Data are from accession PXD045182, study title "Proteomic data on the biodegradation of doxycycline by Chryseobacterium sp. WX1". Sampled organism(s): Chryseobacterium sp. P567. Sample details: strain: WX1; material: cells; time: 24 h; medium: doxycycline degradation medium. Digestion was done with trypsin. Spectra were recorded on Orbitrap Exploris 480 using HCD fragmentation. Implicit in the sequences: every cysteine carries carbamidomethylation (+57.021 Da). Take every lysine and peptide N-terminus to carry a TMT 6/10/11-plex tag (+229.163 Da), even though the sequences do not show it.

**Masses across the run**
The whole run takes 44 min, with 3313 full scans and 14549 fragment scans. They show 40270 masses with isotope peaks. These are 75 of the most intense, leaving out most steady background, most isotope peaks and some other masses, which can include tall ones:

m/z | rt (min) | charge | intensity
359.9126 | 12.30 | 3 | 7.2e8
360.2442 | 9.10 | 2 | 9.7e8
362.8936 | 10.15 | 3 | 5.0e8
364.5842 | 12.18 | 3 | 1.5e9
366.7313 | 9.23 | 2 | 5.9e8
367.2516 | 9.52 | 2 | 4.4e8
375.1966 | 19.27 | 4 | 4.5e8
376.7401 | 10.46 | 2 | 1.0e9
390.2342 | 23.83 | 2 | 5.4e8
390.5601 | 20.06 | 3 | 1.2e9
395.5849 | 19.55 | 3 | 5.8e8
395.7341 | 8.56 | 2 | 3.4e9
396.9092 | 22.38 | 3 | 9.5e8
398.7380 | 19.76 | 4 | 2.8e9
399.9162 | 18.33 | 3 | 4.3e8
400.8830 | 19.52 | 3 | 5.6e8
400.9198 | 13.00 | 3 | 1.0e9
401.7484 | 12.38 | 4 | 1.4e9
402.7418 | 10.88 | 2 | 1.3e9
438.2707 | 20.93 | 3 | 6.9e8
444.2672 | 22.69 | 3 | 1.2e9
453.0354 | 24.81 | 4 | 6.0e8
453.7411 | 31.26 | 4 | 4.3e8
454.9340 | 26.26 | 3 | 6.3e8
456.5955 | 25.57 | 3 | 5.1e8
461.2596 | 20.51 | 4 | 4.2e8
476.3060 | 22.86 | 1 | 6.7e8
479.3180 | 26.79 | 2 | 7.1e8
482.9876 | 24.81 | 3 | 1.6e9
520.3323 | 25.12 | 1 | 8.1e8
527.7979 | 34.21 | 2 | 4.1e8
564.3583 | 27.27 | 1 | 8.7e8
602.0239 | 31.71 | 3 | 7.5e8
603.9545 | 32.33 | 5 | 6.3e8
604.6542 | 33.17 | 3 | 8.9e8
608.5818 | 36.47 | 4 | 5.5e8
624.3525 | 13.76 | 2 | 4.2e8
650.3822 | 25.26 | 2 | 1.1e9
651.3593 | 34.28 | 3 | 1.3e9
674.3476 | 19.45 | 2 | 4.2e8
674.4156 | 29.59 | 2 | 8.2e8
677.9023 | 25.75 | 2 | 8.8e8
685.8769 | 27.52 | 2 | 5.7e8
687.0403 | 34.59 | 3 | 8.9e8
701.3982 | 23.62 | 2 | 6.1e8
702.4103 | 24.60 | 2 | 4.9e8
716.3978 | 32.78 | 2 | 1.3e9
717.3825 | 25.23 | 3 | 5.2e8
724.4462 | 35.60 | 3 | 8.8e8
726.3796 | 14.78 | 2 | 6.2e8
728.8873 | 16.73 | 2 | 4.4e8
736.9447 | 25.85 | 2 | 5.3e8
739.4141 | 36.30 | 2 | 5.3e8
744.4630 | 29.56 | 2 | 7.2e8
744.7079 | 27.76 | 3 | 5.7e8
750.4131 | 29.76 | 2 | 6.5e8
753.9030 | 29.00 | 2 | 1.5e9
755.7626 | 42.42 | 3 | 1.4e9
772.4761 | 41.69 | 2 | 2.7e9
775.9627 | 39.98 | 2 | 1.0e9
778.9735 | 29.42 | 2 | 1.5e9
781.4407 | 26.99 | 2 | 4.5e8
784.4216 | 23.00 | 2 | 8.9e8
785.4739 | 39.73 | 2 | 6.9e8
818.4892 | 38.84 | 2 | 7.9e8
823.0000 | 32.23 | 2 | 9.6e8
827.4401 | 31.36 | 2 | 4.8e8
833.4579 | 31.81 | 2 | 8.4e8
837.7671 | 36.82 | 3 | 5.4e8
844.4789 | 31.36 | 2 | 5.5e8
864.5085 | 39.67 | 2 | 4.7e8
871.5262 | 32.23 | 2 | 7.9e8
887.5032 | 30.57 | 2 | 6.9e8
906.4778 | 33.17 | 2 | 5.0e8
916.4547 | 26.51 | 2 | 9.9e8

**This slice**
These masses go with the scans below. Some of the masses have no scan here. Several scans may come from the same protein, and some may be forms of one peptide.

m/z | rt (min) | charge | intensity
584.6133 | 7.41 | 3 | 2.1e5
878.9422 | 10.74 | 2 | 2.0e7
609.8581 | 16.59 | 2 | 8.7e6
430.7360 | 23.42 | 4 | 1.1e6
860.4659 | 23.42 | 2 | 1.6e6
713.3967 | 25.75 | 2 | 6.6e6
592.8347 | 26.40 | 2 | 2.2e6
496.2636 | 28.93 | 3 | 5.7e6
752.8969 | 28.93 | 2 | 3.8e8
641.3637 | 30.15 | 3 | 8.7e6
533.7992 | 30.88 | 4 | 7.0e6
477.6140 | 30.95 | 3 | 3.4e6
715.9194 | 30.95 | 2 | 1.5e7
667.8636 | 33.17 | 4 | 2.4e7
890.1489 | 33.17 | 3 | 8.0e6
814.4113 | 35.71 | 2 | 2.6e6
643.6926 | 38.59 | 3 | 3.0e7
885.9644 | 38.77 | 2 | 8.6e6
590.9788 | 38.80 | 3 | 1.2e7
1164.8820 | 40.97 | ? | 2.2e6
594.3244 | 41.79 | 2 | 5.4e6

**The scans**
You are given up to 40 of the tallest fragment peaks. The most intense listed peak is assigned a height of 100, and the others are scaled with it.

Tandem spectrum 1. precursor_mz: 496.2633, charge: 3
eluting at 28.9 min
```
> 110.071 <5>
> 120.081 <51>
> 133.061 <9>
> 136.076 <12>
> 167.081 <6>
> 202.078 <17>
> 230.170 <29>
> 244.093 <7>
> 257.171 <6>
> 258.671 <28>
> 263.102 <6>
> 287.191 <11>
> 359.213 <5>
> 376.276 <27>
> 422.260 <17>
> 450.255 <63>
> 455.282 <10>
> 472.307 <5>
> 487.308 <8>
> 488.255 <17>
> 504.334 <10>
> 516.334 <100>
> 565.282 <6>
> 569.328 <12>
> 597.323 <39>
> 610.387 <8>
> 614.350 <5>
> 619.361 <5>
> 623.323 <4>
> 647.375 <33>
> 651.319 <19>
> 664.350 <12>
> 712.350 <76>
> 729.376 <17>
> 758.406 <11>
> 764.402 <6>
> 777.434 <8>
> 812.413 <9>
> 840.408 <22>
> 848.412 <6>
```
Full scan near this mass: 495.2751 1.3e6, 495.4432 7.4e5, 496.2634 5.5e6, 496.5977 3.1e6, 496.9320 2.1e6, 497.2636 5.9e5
Assignment: GYFDQMGT[-18.0106]K
ID confidence: probable
Competing matches: none
Assignments: 376.276 (y1), 516.334 (y3), 258.671 (y3^2), 647.375 (y4), 287.191 (b1), 450.255 (b2), 597.323 (b3), 712.350 (b4), 840.408 (b5), 758.406 (y5-17), 422.260 (a2), 569.328 (a3), 812.413 (a5), 244.093 (int(DQ)), 263.102 (int(FD)), 120.081 (immonium F), 136.076 (immonium Y), 230.170 (whole tag)

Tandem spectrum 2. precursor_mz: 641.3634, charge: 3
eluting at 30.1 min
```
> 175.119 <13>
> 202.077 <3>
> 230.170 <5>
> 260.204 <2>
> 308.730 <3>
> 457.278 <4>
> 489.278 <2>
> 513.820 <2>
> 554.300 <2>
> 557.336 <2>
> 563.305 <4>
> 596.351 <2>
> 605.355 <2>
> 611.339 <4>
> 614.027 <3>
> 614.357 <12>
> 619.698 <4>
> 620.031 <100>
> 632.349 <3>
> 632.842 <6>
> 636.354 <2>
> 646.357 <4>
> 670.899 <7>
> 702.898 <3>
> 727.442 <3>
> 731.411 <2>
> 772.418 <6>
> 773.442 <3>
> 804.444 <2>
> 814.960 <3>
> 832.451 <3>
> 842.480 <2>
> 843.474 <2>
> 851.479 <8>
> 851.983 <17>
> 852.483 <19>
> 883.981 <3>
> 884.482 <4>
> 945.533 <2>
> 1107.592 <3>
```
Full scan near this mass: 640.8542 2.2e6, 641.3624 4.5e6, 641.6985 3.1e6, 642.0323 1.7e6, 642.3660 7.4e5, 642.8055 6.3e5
Assignment: M[+15.9949]KNELSNLITER
ID confidence: secure
Competing matches: none
Assignments: 175.119 (y1), 832.451 (y7), 945.533 (y8), 773.442 (y11^2), 489.278 (b4^2), 646.357 (b7^2), 702.898 (b8^2), 620.031 (p-64^3), 230.170 (whole tag)

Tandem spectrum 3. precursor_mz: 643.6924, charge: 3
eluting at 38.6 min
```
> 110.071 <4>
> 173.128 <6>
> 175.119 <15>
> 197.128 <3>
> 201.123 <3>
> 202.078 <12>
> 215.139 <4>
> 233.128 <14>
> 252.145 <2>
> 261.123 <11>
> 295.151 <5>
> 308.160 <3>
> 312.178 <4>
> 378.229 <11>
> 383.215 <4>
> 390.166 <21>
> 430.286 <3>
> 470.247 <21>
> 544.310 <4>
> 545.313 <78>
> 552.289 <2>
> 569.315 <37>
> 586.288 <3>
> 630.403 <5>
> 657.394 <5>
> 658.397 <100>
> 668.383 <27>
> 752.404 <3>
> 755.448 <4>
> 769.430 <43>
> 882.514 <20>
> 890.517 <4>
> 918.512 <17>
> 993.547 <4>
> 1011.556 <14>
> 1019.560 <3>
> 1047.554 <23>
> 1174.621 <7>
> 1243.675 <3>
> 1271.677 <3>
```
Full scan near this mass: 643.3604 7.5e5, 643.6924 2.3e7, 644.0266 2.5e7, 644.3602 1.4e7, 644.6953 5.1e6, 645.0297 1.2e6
Assignment: SLDIPYELTVVSAHR
ID confidence: secure
Competing matches: none
Assignments: 175.119 (y1), 312.178 (y2), 383.215 (y3), 470.247 (y4), 569.315 (y5), 668.383 (y6), 769.430 (y7), 882.514 (y8), 1011.556 (y9), 1174.621 (y10), 1271.677 (y11), 430.286 (b2), 545.313 (b3), 658.397 (b4), 755.448 (b5), 918.512 (b6), 1047.554 (b7), 295.151 (y2-17), 552.289 (y5-17), 752.404 (y7-17), 993.547 (y9-18), 1243.675 (b9-18), 630.403 (a4), 890.517 (a6), 1019.560 (a7), 173.128 (int(TV-28)), 197.128 (int(LT-18)), 201.123 (int(TV)), 215.139 (int(LT)), 233.128 (int(PY-28)), 261.123 (int(PY)), 390.166 (int(PYE)), 110.071 (immonium H)

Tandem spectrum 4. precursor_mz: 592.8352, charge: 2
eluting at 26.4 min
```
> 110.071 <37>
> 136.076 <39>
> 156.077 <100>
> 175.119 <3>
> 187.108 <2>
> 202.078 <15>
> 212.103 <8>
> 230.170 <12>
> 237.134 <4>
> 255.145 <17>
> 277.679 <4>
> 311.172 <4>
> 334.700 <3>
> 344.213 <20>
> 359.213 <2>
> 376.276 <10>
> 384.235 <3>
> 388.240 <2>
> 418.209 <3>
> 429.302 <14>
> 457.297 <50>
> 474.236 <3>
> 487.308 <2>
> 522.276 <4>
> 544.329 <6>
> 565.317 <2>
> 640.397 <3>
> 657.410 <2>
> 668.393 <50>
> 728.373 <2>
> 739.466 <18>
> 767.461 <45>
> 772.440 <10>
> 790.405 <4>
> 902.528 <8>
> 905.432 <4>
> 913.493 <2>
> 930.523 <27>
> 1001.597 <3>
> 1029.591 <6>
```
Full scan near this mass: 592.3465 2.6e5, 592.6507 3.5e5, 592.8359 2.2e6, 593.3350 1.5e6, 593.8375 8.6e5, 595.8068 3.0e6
Assignment: NIPNVYVH
ID confidence: secure
Competing matches: none
Assignments: 156.077 (y1), 255.145 (y2), 418.209 (y3), 728.373 (y6), 344.213 (b1), 457.297 (b2), 668.393 (b4), 767.461 (b5), 930.523 (b6), 1029.591 (b7), 237.134 (y2-18), 913.493 (b6-17), 429.302 (a2), 640.397 (a4), 739.466 (a5), 902.528 (a6), 1001.597 (a7), 212.103 (int(PN)), 311.172 (int(PNV)), 474.236 (int(PNVY)), 110.071 (immonium H), 136.076 (immonium Y), 230.170 (whole tag)

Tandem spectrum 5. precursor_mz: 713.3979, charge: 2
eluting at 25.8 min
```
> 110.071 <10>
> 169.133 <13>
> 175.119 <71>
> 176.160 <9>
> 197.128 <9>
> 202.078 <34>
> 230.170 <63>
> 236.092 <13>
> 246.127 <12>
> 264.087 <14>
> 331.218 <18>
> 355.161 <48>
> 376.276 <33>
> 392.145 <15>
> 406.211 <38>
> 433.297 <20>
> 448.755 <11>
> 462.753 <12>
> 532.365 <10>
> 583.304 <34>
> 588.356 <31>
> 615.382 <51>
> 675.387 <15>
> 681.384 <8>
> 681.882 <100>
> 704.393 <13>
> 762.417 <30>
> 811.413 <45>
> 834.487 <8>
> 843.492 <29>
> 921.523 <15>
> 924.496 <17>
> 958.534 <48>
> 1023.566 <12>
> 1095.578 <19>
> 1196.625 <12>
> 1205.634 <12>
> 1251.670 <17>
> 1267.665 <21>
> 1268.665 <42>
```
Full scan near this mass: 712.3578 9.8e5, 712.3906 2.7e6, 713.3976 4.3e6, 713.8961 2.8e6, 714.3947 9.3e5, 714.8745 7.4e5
Assignment: THDIDIVIDR
ID confidence: secure
Competing matches: none
Assignments: 175.119 (y1), 615.382 (y5), 843.492 (y7), 1095.578 (y9), 331.218 (b1), 583.304 (b3), 811.413 (b5), 406.211 (b5^2), 924.496 (b6), 462.753 (b6^2), 1023.566 (b7), 1251.670 (b9), 704.393 (p-18^2), 110.071 (immonium H), 230.170 (whole tag)

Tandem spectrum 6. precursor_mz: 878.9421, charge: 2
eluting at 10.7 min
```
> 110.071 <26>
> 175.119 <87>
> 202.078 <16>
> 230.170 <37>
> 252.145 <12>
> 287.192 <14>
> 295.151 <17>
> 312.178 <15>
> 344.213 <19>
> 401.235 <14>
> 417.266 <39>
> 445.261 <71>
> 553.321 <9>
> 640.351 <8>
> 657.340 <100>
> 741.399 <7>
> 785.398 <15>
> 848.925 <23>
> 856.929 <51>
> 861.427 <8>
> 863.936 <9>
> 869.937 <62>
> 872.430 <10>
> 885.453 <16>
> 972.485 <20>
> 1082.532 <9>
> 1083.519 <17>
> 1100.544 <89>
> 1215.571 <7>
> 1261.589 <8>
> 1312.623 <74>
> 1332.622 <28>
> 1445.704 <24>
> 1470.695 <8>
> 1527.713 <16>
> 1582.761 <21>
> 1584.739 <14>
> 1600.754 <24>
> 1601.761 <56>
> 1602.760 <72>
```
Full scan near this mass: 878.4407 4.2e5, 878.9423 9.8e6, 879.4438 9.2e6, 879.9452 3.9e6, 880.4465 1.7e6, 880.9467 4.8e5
Assignment: unassigned

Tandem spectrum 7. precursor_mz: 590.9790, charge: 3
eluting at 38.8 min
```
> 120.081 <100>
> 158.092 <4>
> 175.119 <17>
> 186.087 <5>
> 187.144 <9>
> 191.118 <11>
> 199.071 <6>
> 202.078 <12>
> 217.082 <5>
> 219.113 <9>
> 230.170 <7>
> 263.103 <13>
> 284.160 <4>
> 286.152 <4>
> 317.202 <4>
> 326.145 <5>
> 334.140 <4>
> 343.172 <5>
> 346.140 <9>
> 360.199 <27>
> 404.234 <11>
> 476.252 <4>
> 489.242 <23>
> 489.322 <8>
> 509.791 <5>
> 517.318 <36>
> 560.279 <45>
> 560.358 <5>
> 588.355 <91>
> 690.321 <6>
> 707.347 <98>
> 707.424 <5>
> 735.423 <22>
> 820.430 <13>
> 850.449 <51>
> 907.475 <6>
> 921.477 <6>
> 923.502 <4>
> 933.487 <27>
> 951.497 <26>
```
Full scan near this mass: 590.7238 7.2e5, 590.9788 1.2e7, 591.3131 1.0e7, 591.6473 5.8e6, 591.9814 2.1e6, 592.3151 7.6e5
Assignment: SSLAFDTIFAEGQR
ID confidence: secure
Competing matches: none
Assignments: 175.119 (y1), 360.199 (y3), 489.242 (y4), 560.279 (y5), 707.347 (y6), 820.430 (y7), 921.477 (y8), 317.202 (b1), 404.234 (b2), 517.318 (b3), 588.355 (b4), 735.423 (b5), 850.449 (b6), 951.497 (b7), 158.092 (y1-17), 286.152 (y2-17), 343.172 (y3-17), 690.321 (y6-17), 933.487 (b7-18), 489.322 (a3), 560.358 (a4), 707.424 (a5), 923.502 (a7), 186.087 (int(GQ)), 191.118 (int(AF-28)), 199.071 (int(DT-18)), 217.082 (int(DT)), 219.113 (int(AF)), 263.103 (int(FD)), 334.140 (int(AFD)), 120.081 (immonium F), 230.170 (whole tag)

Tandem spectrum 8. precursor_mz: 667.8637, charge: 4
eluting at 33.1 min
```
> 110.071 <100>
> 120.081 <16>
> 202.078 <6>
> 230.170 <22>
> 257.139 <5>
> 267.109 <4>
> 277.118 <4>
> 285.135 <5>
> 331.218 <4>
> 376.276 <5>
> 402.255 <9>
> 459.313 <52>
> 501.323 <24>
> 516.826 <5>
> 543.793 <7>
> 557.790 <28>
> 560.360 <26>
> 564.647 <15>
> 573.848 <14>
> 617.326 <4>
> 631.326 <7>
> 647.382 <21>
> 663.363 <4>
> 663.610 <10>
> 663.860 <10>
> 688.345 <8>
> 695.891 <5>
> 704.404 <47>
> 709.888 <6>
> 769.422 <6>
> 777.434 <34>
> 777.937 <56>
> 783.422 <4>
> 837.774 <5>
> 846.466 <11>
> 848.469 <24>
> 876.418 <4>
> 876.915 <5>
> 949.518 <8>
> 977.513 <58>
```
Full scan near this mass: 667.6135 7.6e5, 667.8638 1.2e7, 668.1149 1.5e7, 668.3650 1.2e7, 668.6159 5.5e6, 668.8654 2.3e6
Assignment: TAVFEAEHFNFNDKPSK
ID confidence: secure
Competing matches: none
Assignments: 376.276 (y1), 560.360 (y3), 459.313 (y4^2), 516.826 (y5^2), 573.848 (y6^2), 647.382 (y7^2), 704.404 (y8^2), 777.937 (y9^2), 846.466 (y10^2), 564.647 (y10^3), 331.218 (b1), 402.255 (b2), 501.323 (b3), 777.434 (b5), 848.469 (b6), 977.513 (b7), 557.790 (b8^2), 631.326 (b9^2), 688.345 (b10^2), 876.418 (b13^2), 695.891 (y8-17^2), 769.422 (y9-17^2), 949.518 (a7), 663.363 (p-18^4), 663.610 (p-17^4), 257.139 (int(HF-28)), 267.109 (int(EH)), 277.118 (int(FE)), 285.135 (int(HF)), 110.071 (immonium H), 120.081 (immonium F), 230.170 (whole tag), 663.860 (p-17^4 13C), 876.915 (b13^2 13C)

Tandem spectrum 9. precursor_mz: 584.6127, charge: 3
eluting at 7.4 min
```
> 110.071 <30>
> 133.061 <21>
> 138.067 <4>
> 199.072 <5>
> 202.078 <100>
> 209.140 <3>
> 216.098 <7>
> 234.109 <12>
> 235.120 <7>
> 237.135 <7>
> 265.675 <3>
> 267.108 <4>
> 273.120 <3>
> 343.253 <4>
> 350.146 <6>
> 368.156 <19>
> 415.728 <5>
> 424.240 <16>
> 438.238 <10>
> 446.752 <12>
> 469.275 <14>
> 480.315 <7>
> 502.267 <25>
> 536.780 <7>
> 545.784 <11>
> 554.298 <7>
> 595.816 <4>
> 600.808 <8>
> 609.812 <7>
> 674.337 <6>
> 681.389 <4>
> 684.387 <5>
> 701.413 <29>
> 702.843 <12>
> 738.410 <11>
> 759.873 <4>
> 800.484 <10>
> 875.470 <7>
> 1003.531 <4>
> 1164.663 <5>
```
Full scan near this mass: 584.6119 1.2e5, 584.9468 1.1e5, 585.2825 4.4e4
Assignment: LHNSGHQSQEGNTN
ID confidence: secure
Competing matches: none
Assignments: 133.061 (y1), 234.109 (y2), 343.253 (b1), 480.315 (b2), 681.389 (b4), 738.410 (b5), 875.470 (b6), 438.238 (b6^2), 1003.531 (b7), 502.267 (b7^2), 545.784 (b8^2), 609.812 (b9^2), 674.337 (b10^2), 702.843 (b11^2), 759.873 (b12^2), 216.098 (y2-18), 536.780 (b8-18^2), 600.808 (b9-18^2), 273.120 (int(GNT)), 110.071 (immonium H)

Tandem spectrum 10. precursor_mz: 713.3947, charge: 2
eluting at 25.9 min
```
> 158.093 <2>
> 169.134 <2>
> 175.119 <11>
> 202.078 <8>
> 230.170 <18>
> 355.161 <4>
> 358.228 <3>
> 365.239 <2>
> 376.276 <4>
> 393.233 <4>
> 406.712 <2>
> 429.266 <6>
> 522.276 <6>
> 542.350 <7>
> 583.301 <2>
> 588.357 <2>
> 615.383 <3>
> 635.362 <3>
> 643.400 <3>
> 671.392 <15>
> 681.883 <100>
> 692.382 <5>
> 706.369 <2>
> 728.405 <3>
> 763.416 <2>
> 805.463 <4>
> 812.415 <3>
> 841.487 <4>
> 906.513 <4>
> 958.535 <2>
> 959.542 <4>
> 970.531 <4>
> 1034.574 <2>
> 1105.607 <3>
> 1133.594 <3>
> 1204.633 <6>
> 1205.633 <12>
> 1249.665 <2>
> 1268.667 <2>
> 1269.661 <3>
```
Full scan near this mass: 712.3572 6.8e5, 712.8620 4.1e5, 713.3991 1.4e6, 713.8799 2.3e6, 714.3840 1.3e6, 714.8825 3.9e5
Same precursor as scan 5 and at about the same time. The peaks in common include that scan's b3, y1 and y5.
Assignment: THDIDIVIDR
ID confidence: probable
Competing matches: none
Assignments: 175.119 (y1), 615.383 (y5), 958.535 (y8), 583.301 (b3), 158.093 (y1-17), 230.170 (whole tag)

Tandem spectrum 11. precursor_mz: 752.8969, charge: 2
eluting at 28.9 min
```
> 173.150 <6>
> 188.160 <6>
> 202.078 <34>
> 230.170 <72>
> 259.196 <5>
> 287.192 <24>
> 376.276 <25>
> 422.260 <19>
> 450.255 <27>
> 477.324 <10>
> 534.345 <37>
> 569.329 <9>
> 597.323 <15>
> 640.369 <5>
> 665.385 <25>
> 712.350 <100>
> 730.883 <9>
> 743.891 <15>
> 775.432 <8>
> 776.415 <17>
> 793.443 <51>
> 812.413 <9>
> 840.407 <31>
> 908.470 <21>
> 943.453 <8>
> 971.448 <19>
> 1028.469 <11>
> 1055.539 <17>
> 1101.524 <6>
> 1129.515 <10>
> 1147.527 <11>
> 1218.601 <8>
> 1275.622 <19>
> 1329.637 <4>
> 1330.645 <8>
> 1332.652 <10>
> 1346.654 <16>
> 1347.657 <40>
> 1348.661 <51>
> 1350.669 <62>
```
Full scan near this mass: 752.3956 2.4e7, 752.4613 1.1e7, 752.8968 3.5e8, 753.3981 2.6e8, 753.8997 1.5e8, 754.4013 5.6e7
Against scan 1, the neutral mass is about 18.01 Da heavier. Recurring here: that scan's b1, b2, b3, b4, b5 and y1. Shifted by that mass: scan 1's y3 to 534.345, y4 to 665.385.
Assignment: GYFDQMGTK
ID confidence: secure
Competing matches: none
Assignments: 376.276 (y1), 477.324 (y2), 534.345 (y3), 665.385 (y4), 793.443 (y5), 908.470 (y6), 1055.539 (y7), 1218.601 (y8), 287.192 (b1), 450.255 (b2), 597.323 (b3), 712.350 (b4), 840.407 (b5), 971.448 (b6), 1028.469 (b7), 1129.515 (b8), 775.432 (y5-18), 776.415 (y5-17), 259.196 (a1), 422.260 (a2), 569.329 (a3), 812.413 (a5), 943.453 (a6), 1101.524 (a8), 743.891 (p-18^2), 230.170 (whole tag)

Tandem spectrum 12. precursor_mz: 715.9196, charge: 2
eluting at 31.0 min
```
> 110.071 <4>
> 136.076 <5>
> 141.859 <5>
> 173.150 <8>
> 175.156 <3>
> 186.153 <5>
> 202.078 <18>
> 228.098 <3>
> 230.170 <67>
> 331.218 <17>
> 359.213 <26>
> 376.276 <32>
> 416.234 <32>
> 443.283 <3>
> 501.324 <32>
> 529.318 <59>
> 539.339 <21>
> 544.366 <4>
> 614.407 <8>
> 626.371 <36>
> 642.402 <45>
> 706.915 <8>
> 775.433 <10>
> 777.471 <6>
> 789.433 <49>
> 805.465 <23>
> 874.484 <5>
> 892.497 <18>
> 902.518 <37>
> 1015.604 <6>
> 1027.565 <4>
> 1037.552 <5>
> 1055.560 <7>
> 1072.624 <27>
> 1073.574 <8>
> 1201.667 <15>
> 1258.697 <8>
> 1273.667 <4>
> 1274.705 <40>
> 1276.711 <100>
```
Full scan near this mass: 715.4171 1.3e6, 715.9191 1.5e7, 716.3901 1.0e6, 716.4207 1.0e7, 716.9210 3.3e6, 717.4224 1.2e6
Assignment: EGIIYSYK
ID confidence: secure
Competing matches: none
Assignments: 376.276 (y1), 539.339 (y2), 626.371 (y3), 789.433 (y4), 902.518 (y5), 1015.604 (y6), 1072.624 (y7), 359.213 (b1), 416.234 (b2), 529.318 (b3), 642.402 (b4), 805.465 (b5), 892.497 (b6), 1055.560 (b7), 874.484 (b6-18), 1037.552 (b7-18), 331.218 (a1), 501.324 (a3), 614.407 (a4), 777.471 (a5), 1027.565 (a7), 706.915 (p-18^2), 136.076 (immonium Y), 230.170 (whole tag)

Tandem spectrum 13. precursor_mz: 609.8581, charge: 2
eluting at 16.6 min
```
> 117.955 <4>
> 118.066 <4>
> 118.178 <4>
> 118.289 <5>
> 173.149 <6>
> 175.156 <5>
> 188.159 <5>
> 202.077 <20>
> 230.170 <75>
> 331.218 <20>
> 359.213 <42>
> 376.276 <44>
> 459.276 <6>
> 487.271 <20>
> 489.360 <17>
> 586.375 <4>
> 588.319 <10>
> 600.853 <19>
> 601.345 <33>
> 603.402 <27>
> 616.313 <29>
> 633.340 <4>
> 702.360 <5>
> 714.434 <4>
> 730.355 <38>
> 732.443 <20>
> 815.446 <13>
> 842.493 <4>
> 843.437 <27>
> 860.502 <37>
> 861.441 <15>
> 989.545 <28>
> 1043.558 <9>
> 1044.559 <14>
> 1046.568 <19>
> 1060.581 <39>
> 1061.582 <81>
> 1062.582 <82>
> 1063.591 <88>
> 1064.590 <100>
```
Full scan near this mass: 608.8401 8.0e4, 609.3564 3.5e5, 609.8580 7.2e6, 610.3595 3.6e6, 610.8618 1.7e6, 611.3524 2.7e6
Assignment: EAGENLK
ID confidence: favoured
Competing matches: none
Assignments: 376.276 (y1), 489.360 (y2), 603.402 (y3), 732.443 (y4), 860.502 (y6), 359.213 (b1), 487.271 (b3), 616.313 (b4), 730.355 (b5), 843.437 (b6), 586.375 (y3-17), 714.434 (y4-18), 842.493 (y6-18), 331.218 (a1), 459.276 (a3), 588.319 (a4), 702.360 (a5), 815.446 (a6), 600.853 (p-18^2), 601.345 (p-17^2), 230.170 (whole tag)

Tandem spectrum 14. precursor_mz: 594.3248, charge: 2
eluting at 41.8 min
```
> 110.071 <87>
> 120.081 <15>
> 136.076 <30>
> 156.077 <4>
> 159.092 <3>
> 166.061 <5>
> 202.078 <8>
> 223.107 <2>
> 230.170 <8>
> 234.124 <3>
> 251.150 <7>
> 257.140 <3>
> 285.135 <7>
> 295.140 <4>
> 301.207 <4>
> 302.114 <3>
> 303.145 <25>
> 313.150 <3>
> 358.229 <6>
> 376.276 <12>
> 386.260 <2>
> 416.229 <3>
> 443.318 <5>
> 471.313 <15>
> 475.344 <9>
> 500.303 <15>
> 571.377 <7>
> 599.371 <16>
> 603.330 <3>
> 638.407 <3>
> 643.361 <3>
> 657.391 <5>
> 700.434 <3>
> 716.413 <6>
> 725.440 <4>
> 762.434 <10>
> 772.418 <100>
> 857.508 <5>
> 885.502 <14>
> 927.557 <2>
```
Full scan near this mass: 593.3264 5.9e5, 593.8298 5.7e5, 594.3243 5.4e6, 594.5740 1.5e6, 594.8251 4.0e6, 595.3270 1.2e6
Assignment: AGIWDIHF
ID confidence: probable
Competing matches: none
Assignments: 303.145 (y2), 416.229 (y3), 301.207 (b1), 358.229 (b2), 471.313 (b3), 657.391 (b4), 772.418 (b5), 885.502 (b6), 285.135 (y2-18), 443.318 (a3), 857.508 (a6), 251.150 (int(IH)), 302.114 (int(WD)), 110.071 (immonium H), 120.081 (immonium F), 159.092 (immonium W), 230.170 (whole tag)

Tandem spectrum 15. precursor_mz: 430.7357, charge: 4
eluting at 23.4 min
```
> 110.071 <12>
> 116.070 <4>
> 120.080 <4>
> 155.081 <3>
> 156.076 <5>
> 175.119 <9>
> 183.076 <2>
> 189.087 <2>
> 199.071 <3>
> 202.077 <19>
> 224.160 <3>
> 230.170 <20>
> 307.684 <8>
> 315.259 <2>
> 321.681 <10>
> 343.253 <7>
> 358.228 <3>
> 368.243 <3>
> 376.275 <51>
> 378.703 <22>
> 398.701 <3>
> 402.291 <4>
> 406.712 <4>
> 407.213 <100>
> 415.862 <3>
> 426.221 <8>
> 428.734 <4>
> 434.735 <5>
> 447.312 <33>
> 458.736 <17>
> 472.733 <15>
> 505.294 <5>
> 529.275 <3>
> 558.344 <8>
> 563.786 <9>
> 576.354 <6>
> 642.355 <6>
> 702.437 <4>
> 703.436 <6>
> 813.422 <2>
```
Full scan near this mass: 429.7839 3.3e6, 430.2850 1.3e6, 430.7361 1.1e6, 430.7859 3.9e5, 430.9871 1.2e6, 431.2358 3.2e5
Assignment: QFHNGMLSEAK
ID confidence: secure
Competing matches: none
Assignments: 376.275 (y1), 447.312 (y2), 224.160 (y2^2), 576.354 (y3), 358.228 (b1), 505.294 (b2), 642.355 (b3), 321.681 (b3^2), 378.703 (b4^2), 813.422 (b5), 407.213 (b5^2), 472.733 (b6^2), 529.275 (b7^2), 558.344 (y3-18), 398.701 (b5-17^2), 563.786 (b8-18^2), 110.071 (immonium H), 120.080 (immonium F), 230.170 (whole tag)

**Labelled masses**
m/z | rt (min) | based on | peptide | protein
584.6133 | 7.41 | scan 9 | LHNSGHQSQEGNTN | purK
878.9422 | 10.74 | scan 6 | unlabelled | -
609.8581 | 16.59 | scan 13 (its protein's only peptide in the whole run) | EAGENLK (uncertain) | Meiotically up-regulated gene 113 (A0A1N7KNI8), if the peptide is right (rests on one peptide)
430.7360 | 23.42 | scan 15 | QFHNGMLSEAK | TolC family protein (A0A411DK44)
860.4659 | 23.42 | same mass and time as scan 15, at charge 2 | QFHNGMLSEAK | TolC family protein (A0A411DK44)
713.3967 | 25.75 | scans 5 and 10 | THDIDIVIDR | uvrA
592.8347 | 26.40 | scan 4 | NIPNVYVH | Uncharacterized protein (A0A411DTF6)
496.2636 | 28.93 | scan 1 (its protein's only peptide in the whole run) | GYFDQMGT[-18.0106]K | DUF4292 domain-containing protein (A0A411DJZ7) (rests on one peptide)
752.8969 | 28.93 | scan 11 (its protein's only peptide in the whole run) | GYFDQMGTK | DUF4292 domain-containing protein (A0A411DJZ7) (rests on one peptide)
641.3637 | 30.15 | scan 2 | M[+15.9949]KNELSNLITER | PA2169 family four-helix-bundle protein (A0A411DMF9)
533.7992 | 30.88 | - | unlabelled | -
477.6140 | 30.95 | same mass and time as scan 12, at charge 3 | EGIIYSYK | TolC family protein (A0A411DK44)
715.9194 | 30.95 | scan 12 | EGIIYSYK | TolC family protein (A0A411DK44)
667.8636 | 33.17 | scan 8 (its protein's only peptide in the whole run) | TAVFEAEHFNFNDKPSK | DUF6438 domain-containing protein (A0A411DQY4) (rests on one peptide)
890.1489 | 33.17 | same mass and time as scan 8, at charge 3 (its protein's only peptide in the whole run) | TAVFEAEHFNFNDKPSK | DUF6438 domain-containing protein (A0A411DQY4) (rests on one peptide)
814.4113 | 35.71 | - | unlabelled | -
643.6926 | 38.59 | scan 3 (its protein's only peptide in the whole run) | SLDIPYELTVVSAHR | purE (rests on one peptide)
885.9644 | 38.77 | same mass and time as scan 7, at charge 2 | SSLAFDTIFAEGQR | uvrA
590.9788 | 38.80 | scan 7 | SSLAFDTIFAEGQR | uvrA
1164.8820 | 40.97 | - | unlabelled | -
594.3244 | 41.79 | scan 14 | AGIWDIHF | TolC family protein (A0A411DK44)

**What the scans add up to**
- Scans 5, 7 and 10: 2 peptides of UvrABC system protein A (uvrA, A0A411DID4, Chryseobacterium indologenes). These scans cover residues 42-55 and 201-210 of its 943 residues.
- Scans 12, 14 and 15: 3 peptides of TolC family protein (EU348_05805, A0A411DK44, Chryseobacterium indologenes). These scans cover residues 352-362, 366-373 and 414-421 of its 421 residues.